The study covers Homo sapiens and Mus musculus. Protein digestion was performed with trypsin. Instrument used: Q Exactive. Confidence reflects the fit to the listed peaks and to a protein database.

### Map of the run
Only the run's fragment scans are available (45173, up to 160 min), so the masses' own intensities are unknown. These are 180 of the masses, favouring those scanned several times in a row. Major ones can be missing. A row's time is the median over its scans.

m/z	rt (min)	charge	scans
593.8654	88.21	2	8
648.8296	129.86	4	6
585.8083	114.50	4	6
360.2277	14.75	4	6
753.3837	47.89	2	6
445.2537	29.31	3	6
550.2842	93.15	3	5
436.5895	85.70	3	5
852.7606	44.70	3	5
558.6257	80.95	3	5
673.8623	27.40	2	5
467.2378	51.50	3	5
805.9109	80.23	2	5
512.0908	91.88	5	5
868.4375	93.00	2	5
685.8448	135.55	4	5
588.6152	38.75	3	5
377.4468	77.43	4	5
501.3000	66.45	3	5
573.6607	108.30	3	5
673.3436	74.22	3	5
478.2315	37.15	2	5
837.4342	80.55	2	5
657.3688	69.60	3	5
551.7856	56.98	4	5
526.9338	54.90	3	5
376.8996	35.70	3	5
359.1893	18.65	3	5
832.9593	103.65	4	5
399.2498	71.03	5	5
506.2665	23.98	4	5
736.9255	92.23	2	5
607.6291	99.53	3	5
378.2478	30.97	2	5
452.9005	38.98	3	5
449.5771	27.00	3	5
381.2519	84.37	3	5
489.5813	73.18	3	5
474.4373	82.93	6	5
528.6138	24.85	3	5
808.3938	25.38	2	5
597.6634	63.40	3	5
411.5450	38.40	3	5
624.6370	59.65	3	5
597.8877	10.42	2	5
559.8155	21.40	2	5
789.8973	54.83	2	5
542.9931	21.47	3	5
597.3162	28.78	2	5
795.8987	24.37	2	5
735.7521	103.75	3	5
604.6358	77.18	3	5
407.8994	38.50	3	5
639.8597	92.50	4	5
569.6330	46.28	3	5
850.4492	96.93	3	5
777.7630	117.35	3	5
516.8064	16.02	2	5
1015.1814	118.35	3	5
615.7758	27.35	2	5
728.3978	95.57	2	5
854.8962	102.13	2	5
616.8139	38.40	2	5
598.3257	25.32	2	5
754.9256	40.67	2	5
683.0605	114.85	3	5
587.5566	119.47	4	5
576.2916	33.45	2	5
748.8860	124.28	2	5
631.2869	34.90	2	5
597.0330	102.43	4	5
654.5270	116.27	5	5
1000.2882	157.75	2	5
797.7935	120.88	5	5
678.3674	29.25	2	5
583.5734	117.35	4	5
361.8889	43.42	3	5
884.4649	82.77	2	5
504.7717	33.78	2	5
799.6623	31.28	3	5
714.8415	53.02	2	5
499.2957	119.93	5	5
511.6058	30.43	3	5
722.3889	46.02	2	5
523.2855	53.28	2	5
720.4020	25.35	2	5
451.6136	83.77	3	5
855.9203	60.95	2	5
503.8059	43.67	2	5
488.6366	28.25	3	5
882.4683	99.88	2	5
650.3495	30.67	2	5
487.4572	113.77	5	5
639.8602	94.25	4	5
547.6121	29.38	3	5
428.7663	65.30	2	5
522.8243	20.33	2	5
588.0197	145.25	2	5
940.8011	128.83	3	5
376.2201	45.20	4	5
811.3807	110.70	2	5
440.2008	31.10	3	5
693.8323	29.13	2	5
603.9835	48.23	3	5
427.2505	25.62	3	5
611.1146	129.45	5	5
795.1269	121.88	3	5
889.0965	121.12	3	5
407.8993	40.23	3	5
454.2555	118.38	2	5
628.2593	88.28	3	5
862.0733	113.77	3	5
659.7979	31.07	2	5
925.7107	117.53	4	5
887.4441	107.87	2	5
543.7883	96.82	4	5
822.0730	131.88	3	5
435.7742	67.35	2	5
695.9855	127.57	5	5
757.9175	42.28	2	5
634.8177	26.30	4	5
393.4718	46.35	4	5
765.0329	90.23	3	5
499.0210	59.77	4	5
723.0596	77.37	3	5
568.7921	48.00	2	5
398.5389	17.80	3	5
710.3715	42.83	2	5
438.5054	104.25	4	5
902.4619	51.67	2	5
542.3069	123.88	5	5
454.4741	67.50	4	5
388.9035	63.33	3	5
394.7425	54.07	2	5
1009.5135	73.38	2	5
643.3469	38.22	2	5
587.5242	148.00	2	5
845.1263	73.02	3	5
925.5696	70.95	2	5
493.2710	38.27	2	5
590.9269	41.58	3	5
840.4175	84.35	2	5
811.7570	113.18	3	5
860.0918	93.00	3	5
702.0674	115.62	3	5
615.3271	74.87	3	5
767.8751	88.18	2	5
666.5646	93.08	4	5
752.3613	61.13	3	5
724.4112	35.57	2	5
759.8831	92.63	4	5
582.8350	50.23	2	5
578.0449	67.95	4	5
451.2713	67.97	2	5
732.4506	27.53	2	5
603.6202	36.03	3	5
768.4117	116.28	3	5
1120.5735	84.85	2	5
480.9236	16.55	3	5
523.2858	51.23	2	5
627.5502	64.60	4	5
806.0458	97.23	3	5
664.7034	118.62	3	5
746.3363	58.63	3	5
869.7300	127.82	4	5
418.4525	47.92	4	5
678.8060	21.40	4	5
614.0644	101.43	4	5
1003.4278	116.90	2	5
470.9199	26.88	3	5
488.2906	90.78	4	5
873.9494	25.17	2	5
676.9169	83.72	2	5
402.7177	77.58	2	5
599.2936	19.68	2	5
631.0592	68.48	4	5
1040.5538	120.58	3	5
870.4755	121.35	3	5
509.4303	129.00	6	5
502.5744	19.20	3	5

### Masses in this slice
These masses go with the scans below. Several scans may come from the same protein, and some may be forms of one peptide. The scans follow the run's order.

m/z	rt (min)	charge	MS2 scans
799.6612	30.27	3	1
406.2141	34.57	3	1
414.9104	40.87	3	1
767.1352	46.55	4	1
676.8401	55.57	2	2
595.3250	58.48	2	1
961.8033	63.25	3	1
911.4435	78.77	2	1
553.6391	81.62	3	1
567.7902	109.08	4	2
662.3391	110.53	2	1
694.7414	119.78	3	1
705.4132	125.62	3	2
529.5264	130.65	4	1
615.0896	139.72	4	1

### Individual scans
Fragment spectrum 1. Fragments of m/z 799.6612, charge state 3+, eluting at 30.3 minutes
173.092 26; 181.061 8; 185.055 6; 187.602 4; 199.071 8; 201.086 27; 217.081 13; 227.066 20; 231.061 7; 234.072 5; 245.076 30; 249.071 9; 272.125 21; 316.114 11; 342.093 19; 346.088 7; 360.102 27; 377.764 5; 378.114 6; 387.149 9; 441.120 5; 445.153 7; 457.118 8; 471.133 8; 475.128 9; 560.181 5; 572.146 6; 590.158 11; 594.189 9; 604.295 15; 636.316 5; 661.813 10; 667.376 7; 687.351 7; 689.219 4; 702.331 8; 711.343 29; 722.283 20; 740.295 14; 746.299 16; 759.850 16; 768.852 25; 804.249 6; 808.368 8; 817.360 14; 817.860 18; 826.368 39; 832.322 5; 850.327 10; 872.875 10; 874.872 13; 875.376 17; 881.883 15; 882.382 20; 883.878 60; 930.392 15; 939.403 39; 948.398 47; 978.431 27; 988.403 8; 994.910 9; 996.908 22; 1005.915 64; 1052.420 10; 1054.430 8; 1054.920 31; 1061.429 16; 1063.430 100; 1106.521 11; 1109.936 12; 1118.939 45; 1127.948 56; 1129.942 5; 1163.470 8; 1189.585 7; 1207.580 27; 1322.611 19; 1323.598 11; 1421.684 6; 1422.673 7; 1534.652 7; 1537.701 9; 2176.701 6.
Best candidate: AAEDDEDDDVDTKKQKTDEDD
Estimated probability: 99%
Protein: Prothymosin alpha (PTMA, P06454)
Peaks accounted for: 173.092 [internal AE-CO]; 199.071 [internal DT-H2O]; 201.086 [internal AE]; 217.081 [internal DT]; 227.066 [internal ED-H2O]; 231.061 [y2-H2O]; 245.076 [internal ED]; 249.071 [y2]; 272.125 [b3]; 316.114 [internal AED]; 346.088 [internal DDD]; 360.102 [y3-H2O]; 378.114 [y3]; 387.149 [b4]; 445.153 [internal DDDV]; 475.128 [y4-H2O]; 594.189 [y5]; 604.295 [y10²⁺]; 661.813 [y11²⁺]; 702.331 [y12-H2O²⁺]; 711.343 [y12²⁺]; 722.283 [y6]; 759.850 [y13-H2O²⁺]; 768.852 [y13²⁺]; 817.360 [y14-H2O²⁺]; 817.860 [y14-NH3²⁺]; 826.368 [y14²⁺]; 832.322 [y7-H2O]; 850.327 [y7]; 874.872 [y15-H2O²⁺]; 875.376 [y15-NH3²⁺]; 883.878 [y15²⁺]; 939.403 [y16-H2O²⁺]; 948.398 [y16²⁺]; 978.431 [y8]; 996.908 [y17-H2O²⁺]; 1005.915 [y17²⁺]; 1054.430 [y18-H2O²⁺]; 1054.920 [y18-NH3²⁺]; 1063.430 [y18²⁺]; 1106.521 [y9]; 1118.939 [y19-H2O²⁺]; 1127.948 [y19²⁺]; 1163.470 [y20²⁺]; 1189.585 [y10-H2O]; 1207.580 [y10]; 1322.611 [y11]; 1421.684 [y12]

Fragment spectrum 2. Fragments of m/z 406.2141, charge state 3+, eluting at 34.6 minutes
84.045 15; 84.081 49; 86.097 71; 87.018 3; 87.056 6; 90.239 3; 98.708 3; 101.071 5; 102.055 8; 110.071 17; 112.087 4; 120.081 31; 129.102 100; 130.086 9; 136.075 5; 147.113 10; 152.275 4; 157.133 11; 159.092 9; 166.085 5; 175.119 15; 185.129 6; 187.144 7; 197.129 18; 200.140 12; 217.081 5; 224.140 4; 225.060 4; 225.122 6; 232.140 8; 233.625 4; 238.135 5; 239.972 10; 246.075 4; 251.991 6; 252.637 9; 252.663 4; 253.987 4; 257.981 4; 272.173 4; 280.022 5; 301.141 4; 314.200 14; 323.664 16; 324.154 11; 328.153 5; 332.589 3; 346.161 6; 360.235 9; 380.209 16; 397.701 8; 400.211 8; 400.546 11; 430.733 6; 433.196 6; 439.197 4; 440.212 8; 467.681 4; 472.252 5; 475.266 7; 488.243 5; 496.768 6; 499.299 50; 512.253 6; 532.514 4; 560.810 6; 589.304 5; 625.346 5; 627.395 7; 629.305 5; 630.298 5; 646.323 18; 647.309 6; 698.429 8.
Best candidate: QLDTLGNDKGR
Estimated probability: 99%
Protein: Keratin, type II cytoskeletal 4 (KRT4, P19013) (or a close relative), a common contaminant
Peaks accounted for: 84.045 [immonium Q-NH3]; 84.081 [immonium K-NH3]; 86.097 [immonium L/I]; 87.056 [immonium N]; 101.071 [a1]; 112.087 [immonium R-NH3]; 175.119 [y1]; 224.140 [b2-H2O]; 225.122 [b2-NH3]; 232.140 [y2]; 238.135 [y4²⁺]; 323.664 [y6²⁺]; 360.235 [y3]; 380.209 [y7²⁺]; 400.211 [precursor-H2O³⁺]; 400.546 [precursor-H2O³⁺ isotope]; 430.733 [y8²⁺]; 440.212 [b4-H2O]; 475.266 [y4]; 488.243 [y9²⁺]; 589.304 [y5]; 629.305 [y6-NH3]; 646.323 [y6]

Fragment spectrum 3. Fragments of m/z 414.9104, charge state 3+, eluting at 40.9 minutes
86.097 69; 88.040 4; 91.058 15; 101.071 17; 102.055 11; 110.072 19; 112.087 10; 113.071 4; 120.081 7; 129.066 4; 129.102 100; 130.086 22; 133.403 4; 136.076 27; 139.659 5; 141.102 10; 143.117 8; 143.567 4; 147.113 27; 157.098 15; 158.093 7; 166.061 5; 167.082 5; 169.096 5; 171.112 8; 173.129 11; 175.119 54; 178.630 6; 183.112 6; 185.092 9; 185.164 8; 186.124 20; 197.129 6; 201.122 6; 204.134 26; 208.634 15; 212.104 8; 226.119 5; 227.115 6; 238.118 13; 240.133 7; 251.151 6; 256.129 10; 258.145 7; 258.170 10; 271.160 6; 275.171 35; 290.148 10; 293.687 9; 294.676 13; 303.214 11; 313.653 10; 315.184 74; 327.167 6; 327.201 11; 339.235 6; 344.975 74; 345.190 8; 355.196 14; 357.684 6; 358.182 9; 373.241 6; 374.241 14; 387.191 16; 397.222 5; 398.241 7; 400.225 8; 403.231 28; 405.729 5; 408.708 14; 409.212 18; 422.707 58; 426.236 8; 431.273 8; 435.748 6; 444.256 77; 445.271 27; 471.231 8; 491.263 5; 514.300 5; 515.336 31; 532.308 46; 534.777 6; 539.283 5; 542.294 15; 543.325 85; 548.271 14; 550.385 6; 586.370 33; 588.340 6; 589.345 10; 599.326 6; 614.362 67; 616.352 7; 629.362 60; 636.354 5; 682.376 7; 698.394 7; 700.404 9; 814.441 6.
Best candidate: SRTVVAPSAVAGK
Estimated probability: 99%
Protein: NADH dehydrogenase [ubiquinone] 1 beta subcomplex subunit 11, mitochondrial (NDUFB11, Q9NX14)
Peaks accounted for: 112.087 [immonium R-NH3]; 129.102 [y1-H2O]; 130.086 [y1-NH3]; 147.113 [y1]; 186.124 [y2-H2O]; 204.134 [y2]; 227.115 [b2-NH3]; 238.118 [internal APS-H2O]; 256.129 [internal APS]; 258.145 [y3-NH3]; 275.171 [y3]; 315.184 [y7²⁺]; 327.167 [internal APSA]; 345.190 [b3]; 355.196 [internal VAPS]; 374.241 [y4]; 426.236 [b9-H2O²⁺]; 444.256 [b4]; 514.300 [y6-H2O]; 532.308 [y6]; 543.325 [b5]; 586.370 [a6]; 614.362 [b6]; 629.362 [y7]; 700.404 [y8]

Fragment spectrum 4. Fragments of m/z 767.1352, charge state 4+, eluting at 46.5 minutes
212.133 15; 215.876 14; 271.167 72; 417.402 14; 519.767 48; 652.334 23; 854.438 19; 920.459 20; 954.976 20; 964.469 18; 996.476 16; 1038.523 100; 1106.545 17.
Best candidate: LQSGEVTKEERQPASAQSTPSTTPHSSPK
Estimated probability: 60%
Protein: Putative monooxygenase p33MONOX (KIAA1191, Q96A73), if the peptide is right
Peaks accounted for: 519.767 [y10²⁺]; 652.334 [y6]; 854.438 [y8]; 920.459 [b17²⁺]; 954.976 [b18-H2O²⁺]; 1038.523 [y10]; 1106.545 [b21²⁺]

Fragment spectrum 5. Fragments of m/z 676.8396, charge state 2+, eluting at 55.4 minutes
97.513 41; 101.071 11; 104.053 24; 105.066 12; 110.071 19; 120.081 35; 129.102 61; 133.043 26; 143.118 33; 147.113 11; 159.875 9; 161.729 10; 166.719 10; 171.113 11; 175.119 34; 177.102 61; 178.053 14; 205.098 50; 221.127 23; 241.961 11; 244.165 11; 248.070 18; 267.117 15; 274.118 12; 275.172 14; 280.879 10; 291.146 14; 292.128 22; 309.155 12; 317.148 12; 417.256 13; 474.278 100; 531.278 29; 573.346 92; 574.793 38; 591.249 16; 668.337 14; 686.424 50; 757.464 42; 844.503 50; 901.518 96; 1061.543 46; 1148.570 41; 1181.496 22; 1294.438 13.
Best candidate: GFSC[Carbamidomethyl]GSAIVGGGKR
Estimated probability: 99%
Protein: Keratin, type II cytoskeletal 4 (KRT4, P19013) (or a close relative), a common contaminant
Peaks accounted for: 120.081 [immonium F]; 133.043 [immonium C(cam)]; 175.119 [y1]; 177.102 [a2]; 205.098 [b2]; 248.070 [internal SC[Carbamidomethyl]]; 274.118 [b3-H2O]; 292.128 [b3]; 417.256 [y4]; 474.278 [y5]; 531.278 [y11²⁺]; 573.346 [y6]; 574.793 [y12²⁺]; 686.424 [y7]; 757.464 [y8]; 844.503 [y9]; 901.518 [y10]; 1061.543 [y11]; 1148.570 [y12]

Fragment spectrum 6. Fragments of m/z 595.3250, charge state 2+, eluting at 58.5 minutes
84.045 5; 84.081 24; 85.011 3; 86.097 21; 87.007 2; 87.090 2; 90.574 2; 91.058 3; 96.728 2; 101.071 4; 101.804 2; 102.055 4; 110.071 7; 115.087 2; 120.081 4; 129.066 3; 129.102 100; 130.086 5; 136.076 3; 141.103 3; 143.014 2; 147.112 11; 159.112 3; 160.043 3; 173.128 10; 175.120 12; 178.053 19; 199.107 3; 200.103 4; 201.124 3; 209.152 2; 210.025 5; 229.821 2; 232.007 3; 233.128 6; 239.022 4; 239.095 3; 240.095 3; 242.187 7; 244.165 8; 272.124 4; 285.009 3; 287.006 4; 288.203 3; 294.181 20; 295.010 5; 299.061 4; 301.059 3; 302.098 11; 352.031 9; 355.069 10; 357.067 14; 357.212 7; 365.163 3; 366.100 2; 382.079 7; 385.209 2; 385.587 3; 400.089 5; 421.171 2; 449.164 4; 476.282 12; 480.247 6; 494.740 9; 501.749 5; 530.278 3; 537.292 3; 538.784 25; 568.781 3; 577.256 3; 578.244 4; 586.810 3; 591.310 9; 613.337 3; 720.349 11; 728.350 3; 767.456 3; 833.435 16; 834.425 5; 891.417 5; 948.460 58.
Best candidate: LKDLEDSTLR
Estimated probability: 99%
Protein: Isoform 4 of Inhibitor of nuclear factor kappa-B kinase-interacting protein (IKBIP, Q70UQ0-4) (or a close relative)
Peaks accounted for: 84.045 [immonium E-H2O]; 84.081 [immonium K-NH3]; 86.097 [immonium L/I]; 102.055 [immonium E]; 175.120 [y1]; 242.187 [b2]; 288.203 [y2]; 357.212 [b3]; 476.282 [y4]; 538.784 [y9²⁺]; 586.810 [precursor-NH3²⁺]; 591.310 [y5]; 720.349 [y6]; 833.435 [y7]; 948.460 [y8]

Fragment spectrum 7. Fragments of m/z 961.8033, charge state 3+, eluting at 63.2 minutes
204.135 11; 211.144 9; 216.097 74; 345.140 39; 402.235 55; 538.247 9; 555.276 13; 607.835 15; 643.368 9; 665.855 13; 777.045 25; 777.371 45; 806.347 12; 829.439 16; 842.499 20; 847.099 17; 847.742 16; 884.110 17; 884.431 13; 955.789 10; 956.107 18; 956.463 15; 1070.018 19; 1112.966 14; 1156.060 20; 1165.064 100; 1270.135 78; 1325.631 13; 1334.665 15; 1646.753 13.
Best candidate: SQEPIPDDQKVSDDDKEKGEGALPTGK
Estimated probability: 90%
Protein: Protein LYRIC (MTDH, Q86UE4)
Peaks accounted for: 204.135 [y2]; 211.144 [internal PI]; 216.097 [b2]; 345.140 [b3]; 402.235 [y4]; 538.247 [b5-NH3]; 555.276 [b5]; 607.835 [y12²⁺]; 643.368 [y7]; 829.439 [y9]; 955.789 [precursor-H2O³⁺]; 956.107 [precursor-NH3³⁺]; 1156.060 [y22-H2O²⁺]; 1165.064 [y22²⁺]; 1270.135 [y24²⁺]; 1325.631 [y25-H2O²⁺]; 1334.665 [y25²⁺]

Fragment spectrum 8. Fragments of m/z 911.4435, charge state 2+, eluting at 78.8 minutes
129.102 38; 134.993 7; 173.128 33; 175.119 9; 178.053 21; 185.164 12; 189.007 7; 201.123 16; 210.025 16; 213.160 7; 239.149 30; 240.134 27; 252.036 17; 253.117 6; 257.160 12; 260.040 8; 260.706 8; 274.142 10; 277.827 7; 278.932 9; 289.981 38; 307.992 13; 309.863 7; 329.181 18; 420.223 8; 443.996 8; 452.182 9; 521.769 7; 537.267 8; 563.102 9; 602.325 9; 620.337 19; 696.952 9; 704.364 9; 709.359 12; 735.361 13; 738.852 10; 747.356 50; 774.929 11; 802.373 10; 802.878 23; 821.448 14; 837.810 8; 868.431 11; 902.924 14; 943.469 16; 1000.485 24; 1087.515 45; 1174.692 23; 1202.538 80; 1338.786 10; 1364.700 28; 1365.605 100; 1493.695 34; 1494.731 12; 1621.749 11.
Best candidate: SLQKYDSGSFATQAYR
Estimated probability: 99%
Protein: Putative monooxygenase p33MONOX (KIAA1191, Q96A73)
Peaks accounted for: 173.128 [a2]; 175.119 [y1]; 201.123 [b2]; 257.160 [internal QK]; 329.181 [b3]; 420.223 [internal QKY]; 602.325 [b5-H2O]; 620.337 [b5]; 709.359 [y6]; 735.361 [b6]; 747.356 [y13²⁺]; 802.373 [y14-H2O²⁺]; 802.878 [y14-NH3²⁺]; 902.924 [precursor-NH3²⁺]; 943.469 [y8]; 1000.485 [y9]; 1087.515 [y10]; 1202.538 [y11]; 1365.605 [y12]; 1493.695 [y13]; 1621.749 [y14]

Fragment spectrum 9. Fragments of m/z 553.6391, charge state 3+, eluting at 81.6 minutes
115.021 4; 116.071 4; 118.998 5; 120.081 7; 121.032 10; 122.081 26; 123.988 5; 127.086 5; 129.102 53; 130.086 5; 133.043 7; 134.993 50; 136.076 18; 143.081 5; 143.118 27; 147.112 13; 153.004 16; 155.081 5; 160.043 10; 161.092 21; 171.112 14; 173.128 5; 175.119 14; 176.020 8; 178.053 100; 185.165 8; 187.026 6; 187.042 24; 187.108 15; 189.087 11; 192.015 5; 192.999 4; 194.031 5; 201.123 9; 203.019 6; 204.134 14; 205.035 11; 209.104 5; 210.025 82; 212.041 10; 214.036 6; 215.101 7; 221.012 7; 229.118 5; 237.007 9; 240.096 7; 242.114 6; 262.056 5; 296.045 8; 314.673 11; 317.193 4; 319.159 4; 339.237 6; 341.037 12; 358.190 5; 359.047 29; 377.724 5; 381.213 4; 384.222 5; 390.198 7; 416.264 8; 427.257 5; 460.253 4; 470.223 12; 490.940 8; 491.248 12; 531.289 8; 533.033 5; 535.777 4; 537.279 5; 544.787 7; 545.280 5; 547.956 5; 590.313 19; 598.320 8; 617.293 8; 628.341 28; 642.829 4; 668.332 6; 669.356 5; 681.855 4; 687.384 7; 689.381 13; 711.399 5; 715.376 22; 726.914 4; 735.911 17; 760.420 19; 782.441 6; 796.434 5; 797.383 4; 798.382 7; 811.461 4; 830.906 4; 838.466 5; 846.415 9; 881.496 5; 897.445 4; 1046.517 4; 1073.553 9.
Best candidate: TSPGSLDKIAVVTADGK
Estimated probability: 99%
Protein: Ribosome-recycling factor, mitochondrial (MRRF, Q96E11)
Peaks accounted for: 129.102 [y1-H2O]; 130.086 [y1-NH3]; 147.112 [y1]; 161.092 [a2]; 187.108 [y2-NH3]; 189.087 [b2]; 204.134 [y2]; 319.159 [y3]; 390.198 [y4]; 490.940 [y15³⁺]; 491.248 [y5]; 547.956 [precursor-NH3³⁺]; 590.313 [y6]; 687.384 [y14²⁺]; 689.381 [y7]; 735.911 [y15²⁺]; 760.420 [y8]

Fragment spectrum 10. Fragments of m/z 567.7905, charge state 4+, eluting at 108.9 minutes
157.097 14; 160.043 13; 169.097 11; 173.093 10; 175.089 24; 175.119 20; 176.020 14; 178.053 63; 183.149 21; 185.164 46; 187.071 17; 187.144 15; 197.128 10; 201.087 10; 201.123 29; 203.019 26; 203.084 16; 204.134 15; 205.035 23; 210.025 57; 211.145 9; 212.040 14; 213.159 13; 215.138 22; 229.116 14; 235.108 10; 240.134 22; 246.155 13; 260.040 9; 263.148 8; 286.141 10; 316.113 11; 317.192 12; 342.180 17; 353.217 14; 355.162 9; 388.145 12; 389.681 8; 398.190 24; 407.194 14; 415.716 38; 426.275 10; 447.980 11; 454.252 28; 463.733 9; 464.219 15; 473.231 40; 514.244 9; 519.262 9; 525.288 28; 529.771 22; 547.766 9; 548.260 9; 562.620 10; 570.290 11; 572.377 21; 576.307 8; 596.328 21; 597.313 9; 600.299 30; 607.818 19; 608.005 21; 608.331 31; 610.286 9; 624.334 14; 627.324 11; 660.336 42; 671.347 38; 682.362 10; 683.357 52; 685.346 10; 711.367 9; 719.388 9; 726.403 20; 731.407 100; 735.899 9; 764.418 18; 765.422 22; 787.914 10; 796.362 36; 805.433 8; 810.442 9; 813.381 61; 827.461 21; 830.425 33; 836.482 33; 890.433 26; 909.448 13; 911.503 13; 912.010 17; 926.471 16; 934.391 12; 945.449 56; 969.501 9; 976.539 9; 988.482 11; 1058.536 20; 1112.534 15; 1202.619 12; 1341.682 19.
Best candidate: MAEDPAALKPPKMDIPVMEGK
Estimated probability: 90%
Protein: Putative monooxygenase p33MONOX (KIAA1191, Q96A73)
Peaks accounted for: 175.089 [a2]; 203.084 [b2]; 204.134 [y2]; 464.219 [y4]; 608.005 [y17³⁺]; 660.336 [y6]; 671.347 [y12²⁺]; 726.403 [y13-H2O²⁺]; 827.461 [y15²⁺]; 909.448 [b9-H2O]; 911.503 [y17²⁺]; 912.010 [y17²⁺ isotope]; 1341.682 [y12]
Probably co-isolated: QSRPGTADLEGVIDFSAAHAAR/4 at m/z 568.04, with 175.119 [y1]; 246.155 [y2]; 317.192 [y3]; 454.252 [y4]; 525.288 [y5]; 596.328 [y6]; 627.324 [b6]; 683.357 [y7]; 813.381 [b8]; 830.425 [y8]; 926.471 [b9]; 945.449 [y9]; 1058.536 [y10]; 1112.534 [b11]

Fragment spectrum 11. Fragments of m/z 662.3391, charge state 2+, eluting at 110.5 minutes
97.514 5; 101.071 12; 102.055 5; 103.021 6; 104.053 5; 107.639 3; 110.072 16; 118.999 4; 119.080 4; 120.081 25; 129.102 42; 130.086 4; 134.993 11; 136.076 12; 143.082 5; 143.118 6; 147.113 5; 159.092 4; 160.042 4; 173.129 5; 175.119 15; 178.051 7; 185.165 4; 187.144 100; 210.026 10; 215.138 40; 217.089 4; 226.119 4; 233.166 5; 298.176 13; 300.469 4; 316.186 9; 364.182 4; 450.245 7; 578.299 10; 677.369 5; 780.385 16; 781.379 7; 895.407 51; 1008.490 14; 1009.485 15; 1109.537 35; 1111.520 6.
Best candidate: TLTIDCVQFQR
Estimated probability: 99%
Protein: Carnitine O-palmitoyltransferase 2, mitochondrial (CPT2, P23786)
Peaks accounted for: 101.071 [immonium Q]; 120.081 [immonium F]; 175.119 [y1]; 187.144 [a2]; 215.138 [b2]; 298.176 [b3-H2O]; 316.186 [b3]; 450.245 [y3]; 578.299 [y4]; 677.369 [y5]; 780.385 [y6]; 895.407 [y7]; 1008.490 [y8]; 1009.485 [y8 isotope]; 1109.537 [y9]

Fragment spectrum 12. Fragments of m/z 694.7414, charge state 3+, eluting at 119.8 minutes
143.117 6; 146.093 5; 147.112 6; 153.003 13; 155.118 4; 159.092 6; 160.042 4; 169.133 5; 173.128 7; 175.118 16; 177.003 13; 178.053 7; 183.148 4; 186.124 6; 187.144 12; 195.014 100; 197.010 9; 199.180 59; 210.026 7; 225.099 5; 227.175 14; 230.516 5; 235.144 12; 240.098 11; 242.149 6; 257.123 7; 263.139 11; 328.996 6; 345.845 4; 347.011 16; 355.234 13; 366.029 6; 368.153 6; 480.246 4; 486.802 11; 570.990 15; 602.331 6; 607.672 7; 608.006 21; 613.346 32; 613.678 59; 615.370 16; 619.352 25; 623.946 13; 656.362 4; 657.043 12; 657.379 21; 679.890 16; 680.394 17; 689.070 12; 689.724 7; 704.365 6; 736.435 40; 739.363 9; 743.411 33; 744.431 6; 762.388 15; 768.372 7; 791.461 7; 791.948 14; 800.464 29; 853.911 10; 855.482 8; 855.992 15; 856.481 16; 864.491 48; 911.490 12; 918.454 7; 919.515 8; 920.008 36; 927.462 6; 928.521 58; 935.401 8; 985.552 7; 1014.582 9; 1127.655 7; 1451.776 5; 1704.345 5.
Best candidate: LIQQQLEKELNTLRVTR
Estimated probability: 99%
Protein: Signal recognition particle receptor subunit beta (SRPRB, Q9Y5M8)
Peaks accounted for: 175.118 [y1]; 199.180 [a2]; 227.175 [b2]; 355.234 [b3]; 486.802 [y8²⁺]; 615.370 [y10²⁺]; 619.352 [y15³⁺]; 657.043 [y16³⁺]; 657.379 [y16³⁺ isotope]; 679.890 [y11²⁺]; 680.394 [y11²⁺ isotope]; 689.070 [precursor-NH3³⁺]; 736.435 [y12²⁺]; 791.461 [y13-H2O²⁺]; 791.948 [y13-NH3²⁺]; 800.464 [y13²⁺]; 855.482 [y14-H2O²⁺]; 864.491 [y14²⁺]; 919.515 [y15-H2O²⁺]; 920.008 [y15-NH3²⁺]; 928.521 [y15²⁺]

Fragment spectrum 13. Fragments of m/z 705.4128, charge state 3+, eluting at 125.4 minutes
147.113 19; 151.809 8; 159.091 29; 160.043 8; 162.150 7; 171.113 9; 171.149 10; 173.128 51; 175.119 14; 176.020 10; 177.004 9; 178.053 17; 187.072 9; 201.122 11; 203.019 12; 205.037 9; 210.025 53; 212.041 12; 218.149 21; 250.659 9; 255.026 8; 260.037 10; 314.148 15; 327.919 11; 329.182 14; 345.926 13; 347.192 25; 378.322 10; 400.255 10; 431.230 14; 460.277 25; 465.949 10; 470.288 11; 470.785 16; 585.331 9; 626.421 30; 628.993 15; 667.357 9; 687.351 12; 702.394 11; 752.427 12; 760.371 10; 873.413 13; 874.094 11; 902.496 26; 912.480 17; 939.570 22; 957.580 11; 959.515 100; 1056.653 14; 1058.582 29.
Best candidate: LLKASIPFSVVGSNQLIEAK
Estimated probability: 90%
Protein: Septin-2 (SEPTIN2, Q15019)
Peaks accounted for: 147.113 [y1]; 201.122 [y2-NH3]; 218.149 [y2]; 329.182 [y3-H2O]; 347.192 [y3]; 400.255 [internal LKAS]; 431.230 [internal PFSV]; 460.277 [y4]; 470.288 [b9-H2O²⁺]; 470.785 [b9-NH3²⁺]; 626.421 [b6]; 902.496 [y8]; 939.570 [b9-H2O]; 957.580 [b9]; 959.515 [y9]; 1056.653 [b10]; 1058.582 [y10]

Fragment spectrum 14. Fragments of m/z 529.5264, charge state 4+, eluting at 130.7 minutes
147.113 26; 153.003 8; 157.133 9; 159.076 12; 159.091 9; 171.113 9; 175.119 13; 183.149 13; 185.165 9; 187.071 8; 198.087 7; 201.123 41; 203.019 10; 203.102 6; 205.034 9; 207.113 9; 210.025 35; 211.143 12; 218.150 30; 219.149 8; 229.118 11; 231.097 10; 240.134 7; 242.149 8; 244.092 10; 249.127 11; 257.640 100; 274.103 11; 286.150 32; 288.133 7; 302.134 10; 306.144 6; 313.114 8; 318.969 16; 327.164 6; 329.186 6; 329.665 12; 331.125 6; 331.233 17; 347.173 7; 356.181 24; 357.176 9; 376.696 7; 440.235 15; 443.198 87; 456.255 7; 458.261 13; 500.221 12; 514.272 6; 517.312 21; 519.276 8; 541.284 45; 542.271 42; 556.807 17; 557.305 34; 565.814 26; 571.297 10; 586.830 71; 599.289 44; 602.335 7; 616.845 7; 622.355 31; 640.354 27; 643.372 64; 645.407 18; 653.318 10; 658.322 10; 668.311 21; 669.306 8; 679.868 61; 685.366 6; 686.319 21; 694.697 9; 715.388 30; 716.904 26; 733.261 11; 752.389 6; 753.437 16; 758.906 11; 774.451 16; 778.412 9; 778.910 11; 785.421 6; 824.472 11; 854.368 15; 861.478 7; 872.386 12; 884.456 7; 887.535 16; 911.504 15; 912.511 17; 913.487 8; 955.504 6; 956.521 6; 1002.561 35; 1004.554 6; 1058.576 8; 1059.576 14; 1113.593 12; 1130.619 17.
Best candidate: GGRGDVGSADIQDLEKWLAK
Estimated probability: 99%
Protein: Signal recognition particle receptor subunit beta (SRPRB, Q9Y5M8)
Peaks accounted for: 147.113 [y1]; 159.076 [internal SA]; 159.091 [immonium W]; 187.071 [internal AD]; 201.123 [y2-NH3]; 218.150 [y2]; 229.118 [internal DI]; 242.149 [internal IQ]; 244.092 [internal QD]; 274.103 [internal SAD]; 331.125 [internal GSAD]; 331.233 [y3]; 357.176 [internal DIQ]; 443.198 [b5]; 514.272 [a6]; 517.312 [y4]; 542.271 [b6]; 556.807 [y9-H2O²⁺]; 557.305 [y9-NH3²⁺]; 565.814 [y9²⁺]; 571.297 [a7]; 599.289 [b7]; 622.355 [y10²⁺]; 645.407 [y5]; 658.322 [a8]; 668.311 [b8-H2O]; 679.868 [y11²⁺]; 686.319 [b8]; 715.388 [y12²⁺]; 758.906 [y13²⁺]; 774.451 [y6]; 778.412 [y14-H2O²⁺]; 778.910 [y14-H2O²⁺ isotope]; 854.368 [b10-H2O]; 872.386 [b10]; 887.535 [y7]; 1002.561 [y8]; 1113.593 [y9-NH3]; 1130.619 [y9]
Probably co-isolated: TKDLPVTEAVFSALVTGHAR/4 at m/z 528.79, with 175.119 [y1]; 440.235 [y4]; 458.261 [b4]; 541.284 [y5]; 640.354 [y6]; 753.437 [y7]; 824.472 [y8]; 911.504 [y9]; 955.504 [b9]; 1058.576 [y10]

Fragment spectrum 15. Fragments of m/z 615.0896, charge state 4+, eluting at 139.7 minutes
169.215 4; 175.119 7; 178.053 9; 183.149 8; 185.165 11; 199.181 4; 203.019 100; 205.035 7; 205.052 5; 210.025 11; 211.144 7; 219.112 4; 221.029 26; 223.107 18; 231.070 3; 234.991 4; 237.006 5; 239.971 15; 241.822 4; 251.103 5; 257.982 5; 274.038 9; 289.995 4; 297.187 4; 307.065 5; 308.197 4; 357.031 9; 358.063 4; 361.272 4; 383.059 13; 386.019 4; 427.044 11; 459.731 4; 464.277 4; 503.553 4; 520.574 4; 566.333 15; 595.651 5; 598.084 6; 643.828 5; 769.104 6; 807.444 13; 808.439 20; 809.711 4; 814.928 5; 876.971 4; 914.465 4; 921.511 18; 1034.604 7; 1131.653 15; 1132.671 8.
Best candidate: none found

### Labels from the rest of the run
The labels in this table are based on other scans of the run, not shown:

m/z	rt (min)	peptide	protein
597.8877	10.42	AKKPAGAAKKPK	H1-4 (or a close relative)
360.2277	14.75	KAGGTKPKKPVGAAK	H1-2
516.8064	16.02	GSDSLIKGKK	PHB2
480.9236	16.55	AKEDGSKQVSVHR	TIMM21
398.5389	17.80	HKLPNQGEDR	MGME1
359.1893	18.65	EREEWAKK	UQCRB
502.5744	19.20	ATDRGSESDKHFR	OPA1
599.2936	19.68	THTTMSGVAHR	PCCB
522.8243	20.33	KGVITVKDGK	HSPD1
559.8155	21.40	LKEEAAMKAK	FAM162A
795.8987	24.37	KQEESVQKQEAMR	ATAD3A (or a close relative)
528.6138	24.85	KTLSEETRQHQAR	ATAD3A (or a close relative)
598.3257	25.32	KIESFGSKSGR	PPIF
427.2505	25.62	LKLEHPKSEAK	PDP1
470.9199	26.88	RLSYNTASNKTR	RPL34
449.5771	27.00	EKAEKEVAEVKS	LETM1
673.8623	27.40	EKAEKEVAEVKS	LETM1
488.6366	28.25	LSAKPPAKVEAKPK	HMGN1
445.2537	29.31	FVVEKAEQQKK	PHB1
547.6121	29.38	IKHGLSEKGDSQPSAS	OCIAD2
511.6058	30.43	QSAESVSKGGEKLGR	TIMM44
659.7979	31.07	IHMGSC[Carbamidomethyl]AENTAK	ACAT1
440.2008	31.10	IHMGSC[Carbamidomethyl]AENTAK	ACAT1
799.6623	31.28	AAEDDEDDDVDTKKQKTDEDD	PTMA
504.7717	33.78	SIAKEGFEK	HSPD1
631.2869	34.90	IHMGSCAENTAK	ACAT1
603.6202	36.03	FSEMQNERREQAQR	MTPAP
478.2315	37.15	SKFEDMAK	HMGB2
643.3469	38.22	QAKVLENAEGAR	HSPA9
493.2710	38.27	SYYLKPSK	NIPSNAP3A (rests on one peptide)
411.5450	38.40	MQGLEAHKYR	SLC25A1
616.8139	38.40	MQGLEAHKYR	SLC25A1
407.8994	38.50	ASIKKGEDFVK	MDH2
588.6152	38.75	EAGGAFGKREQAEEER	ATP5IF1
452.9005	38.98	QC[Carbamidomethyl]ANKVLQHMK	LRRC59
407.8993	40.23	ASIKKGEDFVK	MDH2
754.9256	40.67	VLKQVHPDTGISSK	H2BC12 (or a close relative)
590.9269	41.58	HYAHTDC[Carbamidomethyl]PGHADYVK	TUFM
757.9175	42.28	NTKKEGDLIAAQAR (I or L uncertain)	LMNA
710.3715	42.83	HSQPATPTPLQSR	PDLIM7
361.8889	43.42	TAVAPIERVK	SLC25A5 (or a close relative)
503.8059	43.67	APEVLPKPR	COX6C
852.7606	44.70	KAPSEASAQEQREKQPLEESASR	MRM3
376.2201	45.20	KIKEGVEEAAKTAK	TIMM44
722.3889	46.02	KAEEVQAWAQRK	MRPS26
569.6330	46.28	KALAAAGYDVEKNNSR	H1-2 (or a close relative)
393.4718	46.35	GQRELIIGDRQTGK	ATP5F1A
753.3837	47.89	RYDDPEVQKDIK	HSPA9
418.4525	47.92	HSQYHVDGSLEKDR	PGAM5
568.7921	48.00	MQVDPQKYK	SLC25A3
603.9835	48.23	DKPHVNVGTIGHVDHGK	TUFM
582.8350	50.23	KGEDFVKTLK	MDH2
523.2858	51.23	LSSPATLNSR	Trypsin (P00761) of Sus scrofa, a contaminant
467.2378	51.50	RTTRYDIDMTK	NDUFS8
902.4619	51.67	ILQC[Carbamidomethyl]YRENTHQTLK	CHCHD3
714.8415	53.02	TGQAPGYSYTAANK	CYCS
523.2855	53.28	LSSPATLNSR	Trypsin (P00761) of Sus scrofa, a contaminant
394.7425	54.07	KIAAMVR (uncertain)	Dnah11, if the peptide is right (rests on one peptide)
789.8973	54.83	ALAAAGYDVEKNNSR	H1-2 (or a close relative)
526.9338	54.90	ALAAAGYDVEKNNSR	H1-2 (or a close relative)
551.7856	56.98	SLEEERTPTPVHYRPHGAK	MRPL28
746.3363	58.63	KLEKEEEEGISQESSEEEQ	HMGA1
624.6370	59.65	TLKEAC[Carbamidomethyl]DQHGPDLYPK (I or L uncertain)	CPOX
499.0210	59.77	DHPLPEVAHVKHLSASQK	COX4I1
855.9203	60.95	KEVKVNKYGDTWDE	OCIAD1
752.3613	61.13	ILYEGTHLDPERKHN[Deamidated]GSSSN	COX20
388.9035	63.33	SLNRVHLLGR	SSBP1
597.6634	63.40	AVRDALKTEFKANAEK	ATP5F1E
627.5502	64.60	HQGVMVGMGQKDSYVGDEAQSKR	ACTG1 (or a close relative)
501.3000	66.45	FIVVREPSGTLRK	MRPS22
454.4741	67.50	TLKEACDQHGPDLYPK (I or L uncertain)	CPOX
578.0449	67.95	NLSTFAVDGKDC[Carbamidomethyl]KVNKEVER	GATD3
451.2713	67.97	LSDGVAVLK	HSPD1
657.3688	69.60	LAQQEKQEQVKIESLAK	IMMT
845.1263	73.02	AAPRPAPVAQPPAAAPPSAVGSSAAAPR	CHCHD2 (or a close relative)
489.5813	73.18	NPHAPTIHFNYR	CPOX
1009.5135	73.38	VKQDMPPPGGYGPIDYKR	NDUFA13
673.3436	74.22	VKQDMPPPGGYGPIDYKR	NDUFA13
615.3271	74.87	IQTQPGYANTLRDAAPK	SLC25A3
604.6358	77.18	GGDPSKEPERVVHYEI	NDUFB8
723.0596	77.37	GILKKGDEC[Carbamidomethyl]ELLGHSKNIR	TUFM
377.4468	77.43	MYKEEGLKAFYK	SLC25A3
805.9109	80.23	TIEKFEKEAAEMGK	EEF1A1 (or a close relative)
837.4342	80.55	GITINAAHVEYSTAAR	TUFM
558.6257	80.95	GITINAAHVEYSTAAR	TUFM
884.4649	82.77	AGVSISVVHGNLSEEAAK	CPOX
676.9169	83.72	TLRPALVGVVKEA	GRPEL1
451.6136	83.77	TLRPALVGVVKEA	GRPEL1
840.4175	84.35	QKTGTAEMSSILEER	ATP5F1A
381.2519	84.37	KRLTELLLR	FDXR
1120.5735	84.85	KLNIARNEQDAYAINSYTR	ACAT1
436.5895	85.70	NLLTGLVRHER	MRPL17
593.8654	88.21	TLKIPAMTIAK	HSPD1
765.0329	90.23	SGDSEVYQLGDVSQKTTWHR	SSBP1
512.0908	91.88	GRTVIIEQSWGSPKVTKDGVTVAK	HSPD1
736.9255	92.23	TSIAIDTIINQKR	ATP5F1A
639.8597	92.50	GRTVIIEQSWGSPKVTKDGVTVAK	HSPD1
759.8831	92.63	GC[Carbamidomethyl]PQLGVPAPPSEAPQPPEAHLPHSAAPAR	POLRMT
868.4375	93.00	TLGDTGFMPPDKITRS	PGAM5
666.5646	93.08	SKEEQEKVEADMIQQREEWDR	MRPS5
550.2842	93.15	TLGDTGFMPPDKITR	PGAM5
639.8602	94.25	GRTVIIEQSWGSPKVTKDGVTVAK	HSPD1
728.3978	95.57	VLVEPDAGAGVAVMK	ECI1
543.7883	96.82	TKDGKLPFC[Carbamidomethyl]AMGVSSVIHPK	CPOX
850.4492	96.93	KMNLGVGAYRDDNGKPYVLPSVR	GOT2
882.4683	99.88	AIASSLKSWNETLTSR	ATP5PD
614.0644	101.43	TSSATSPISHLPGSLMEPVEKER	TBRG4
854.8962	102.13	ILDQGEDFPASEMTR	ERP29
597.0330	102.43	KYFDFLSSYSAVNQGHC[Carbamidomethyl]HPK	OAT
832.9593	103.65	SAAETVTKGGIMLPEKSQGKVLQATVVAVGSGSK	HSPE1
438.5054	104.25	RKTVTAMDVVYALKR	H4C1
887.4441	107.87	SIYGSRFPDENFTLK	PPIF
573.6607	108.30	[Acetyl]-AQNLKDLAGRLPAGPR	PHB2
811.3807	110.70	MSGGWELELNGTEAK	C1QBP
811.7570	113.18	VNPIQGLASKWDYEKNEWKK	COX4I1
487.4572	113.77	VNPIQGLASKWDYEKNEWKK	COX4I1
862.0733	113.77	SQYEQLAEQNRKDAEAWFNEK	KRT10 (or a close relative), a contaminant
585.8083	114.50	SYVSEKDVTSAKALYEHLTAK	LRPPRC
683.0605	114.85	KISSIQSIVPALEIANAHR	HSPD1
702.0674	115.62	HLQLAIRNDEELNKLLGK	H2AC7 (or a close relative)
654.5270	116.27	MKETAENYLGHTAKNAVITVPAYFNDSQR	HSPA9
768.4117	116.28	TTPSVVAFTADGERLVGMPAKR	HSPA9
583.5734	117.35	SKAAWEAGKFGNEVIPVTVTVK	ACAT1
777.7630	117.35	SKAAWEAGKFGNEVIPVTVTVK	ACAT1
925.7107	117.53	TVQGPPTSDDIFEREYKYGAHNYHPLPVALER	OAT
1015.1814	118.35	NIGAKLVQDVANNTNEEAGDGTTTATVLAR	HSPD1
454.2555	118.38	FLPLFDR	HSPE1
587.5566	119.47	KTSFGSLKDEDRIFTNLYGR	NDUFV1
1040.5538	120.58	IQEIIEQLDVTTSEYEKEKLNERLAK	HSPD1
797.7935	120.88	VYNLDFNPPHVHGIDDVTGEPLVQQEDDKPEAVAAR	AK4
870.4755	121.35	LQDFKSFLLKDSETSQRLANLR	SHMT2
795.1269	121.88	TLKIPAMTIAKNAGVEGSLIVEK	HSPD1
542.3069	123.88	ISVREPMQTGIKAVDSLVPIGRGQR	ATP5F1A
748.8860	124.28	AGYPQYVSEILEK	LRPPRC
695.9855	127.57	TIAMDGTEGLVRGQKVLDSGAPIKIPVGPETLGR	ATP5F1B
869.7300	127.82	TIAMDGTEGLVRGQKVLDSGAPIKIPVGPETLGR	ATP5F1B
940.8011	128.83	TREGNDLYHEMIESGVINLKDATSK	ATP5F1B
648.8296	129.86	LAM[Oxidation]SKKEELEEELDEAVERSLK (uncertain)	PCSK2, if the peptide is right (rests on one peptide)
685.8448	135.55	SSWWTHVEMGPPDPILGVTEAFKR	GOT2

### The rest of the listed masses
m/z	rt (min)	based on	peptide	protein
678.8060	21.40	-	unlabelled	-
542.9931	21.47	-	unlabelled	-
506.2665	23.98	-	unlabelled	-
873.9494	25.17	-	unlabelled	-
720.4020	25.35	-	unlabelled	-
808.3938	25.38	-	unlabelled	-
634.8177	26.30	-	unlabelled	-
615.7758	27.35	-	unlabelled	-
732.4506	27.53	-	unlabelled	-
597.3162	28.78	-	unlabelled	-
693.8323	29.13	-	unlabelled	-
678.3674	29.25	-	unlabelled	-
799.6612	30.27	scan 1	AAEDDEDDDVDTKKQKTDEDD	PTMA
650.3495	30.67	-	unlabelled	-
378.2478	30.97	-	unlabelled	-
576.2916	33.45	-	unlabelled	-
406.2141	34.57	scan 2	QLDTLGNDKGR	KRT4 (or a close relative), a contaminant
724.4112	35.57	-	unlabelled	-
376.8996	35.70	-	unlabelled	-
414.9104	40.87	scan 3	SRTVVAPSAVAGK	NDUFB11
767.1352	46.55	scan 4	LQSGEVTKEERQPASAQSTPSTTPHSSPK (uncertain)	KIAA1191, if the peptide is right
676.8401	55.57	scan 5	GFSC[Carbamidomethyl]GSAIVGGGKR	KRT4 (or a close relative), a contaminant
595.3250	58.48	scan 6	LKDLEDSTLR	IKBIP (or a close relative)
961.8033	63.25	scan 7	SQEPIPDDQKVSDDDKEKGEGALPTGK	MTDH
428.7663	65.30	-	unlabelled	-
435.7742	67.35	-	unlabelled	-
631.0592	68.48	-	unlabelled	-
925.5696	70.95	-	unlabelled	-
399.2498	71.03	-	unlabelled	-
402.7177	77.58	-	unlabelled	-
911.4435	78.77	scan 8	SLQKYDSGSFATQAYR	KIAA1191
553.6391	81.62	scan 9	TSPGSLDKIAVVTADGK	MRRF
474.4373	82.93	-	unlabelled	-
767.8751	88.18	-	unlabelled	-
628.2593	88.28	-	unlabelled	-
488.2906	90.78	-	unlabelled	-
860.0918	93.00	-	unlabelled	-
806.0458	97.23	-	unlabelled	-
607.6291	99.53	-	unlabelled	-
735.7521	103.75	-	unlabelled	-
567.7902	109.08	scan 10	MAEDPAALKPPKMDIPVMEGK	KIAA1191
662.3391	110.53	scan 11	TLTIDCVQFQR	CPT2
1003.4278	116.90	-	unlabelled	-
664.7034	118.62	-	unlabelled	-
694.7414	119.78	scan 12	LIQQQLEKELNTLRVTR	SRPRB
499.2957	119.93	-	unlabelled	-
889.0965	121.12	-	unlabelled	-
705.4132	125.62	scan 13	LLKASIPFSVVGSNQLIEAK	SEPTIN2
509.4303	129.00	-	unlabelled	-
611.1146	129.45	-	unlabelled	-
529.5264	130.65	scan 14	GGRGDVGSADIQDLEKWLAK	SRPRB
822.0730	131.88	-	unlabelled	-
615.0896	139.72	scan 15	unlabelled	-
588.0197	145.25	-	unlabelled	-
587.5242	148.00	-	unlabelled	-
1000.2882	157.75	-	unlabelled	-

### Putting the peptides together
- Scans 2 and 5: 2 peptides of Keratin, type II cytoskeletal 4 (KRT4, P19013), a common contaminant. These scans cover residues 14-27 and 198-208 of its 520 residues.
- Scans 8 and 10: 2 peptides of Putative monooxygenase p33MONOX (KIAA1191, Q96A73). These scans cover residues 230-245 and 263-283 of its 305 residues. Scan 4 may belong here too.
- Scans 12 and 14: 2 peptides of Signal recognition particle receptor subunit beta (SRPRB, Q9Y5M8). These scans cover residues 192-208 and 250-269 of its 271 residues.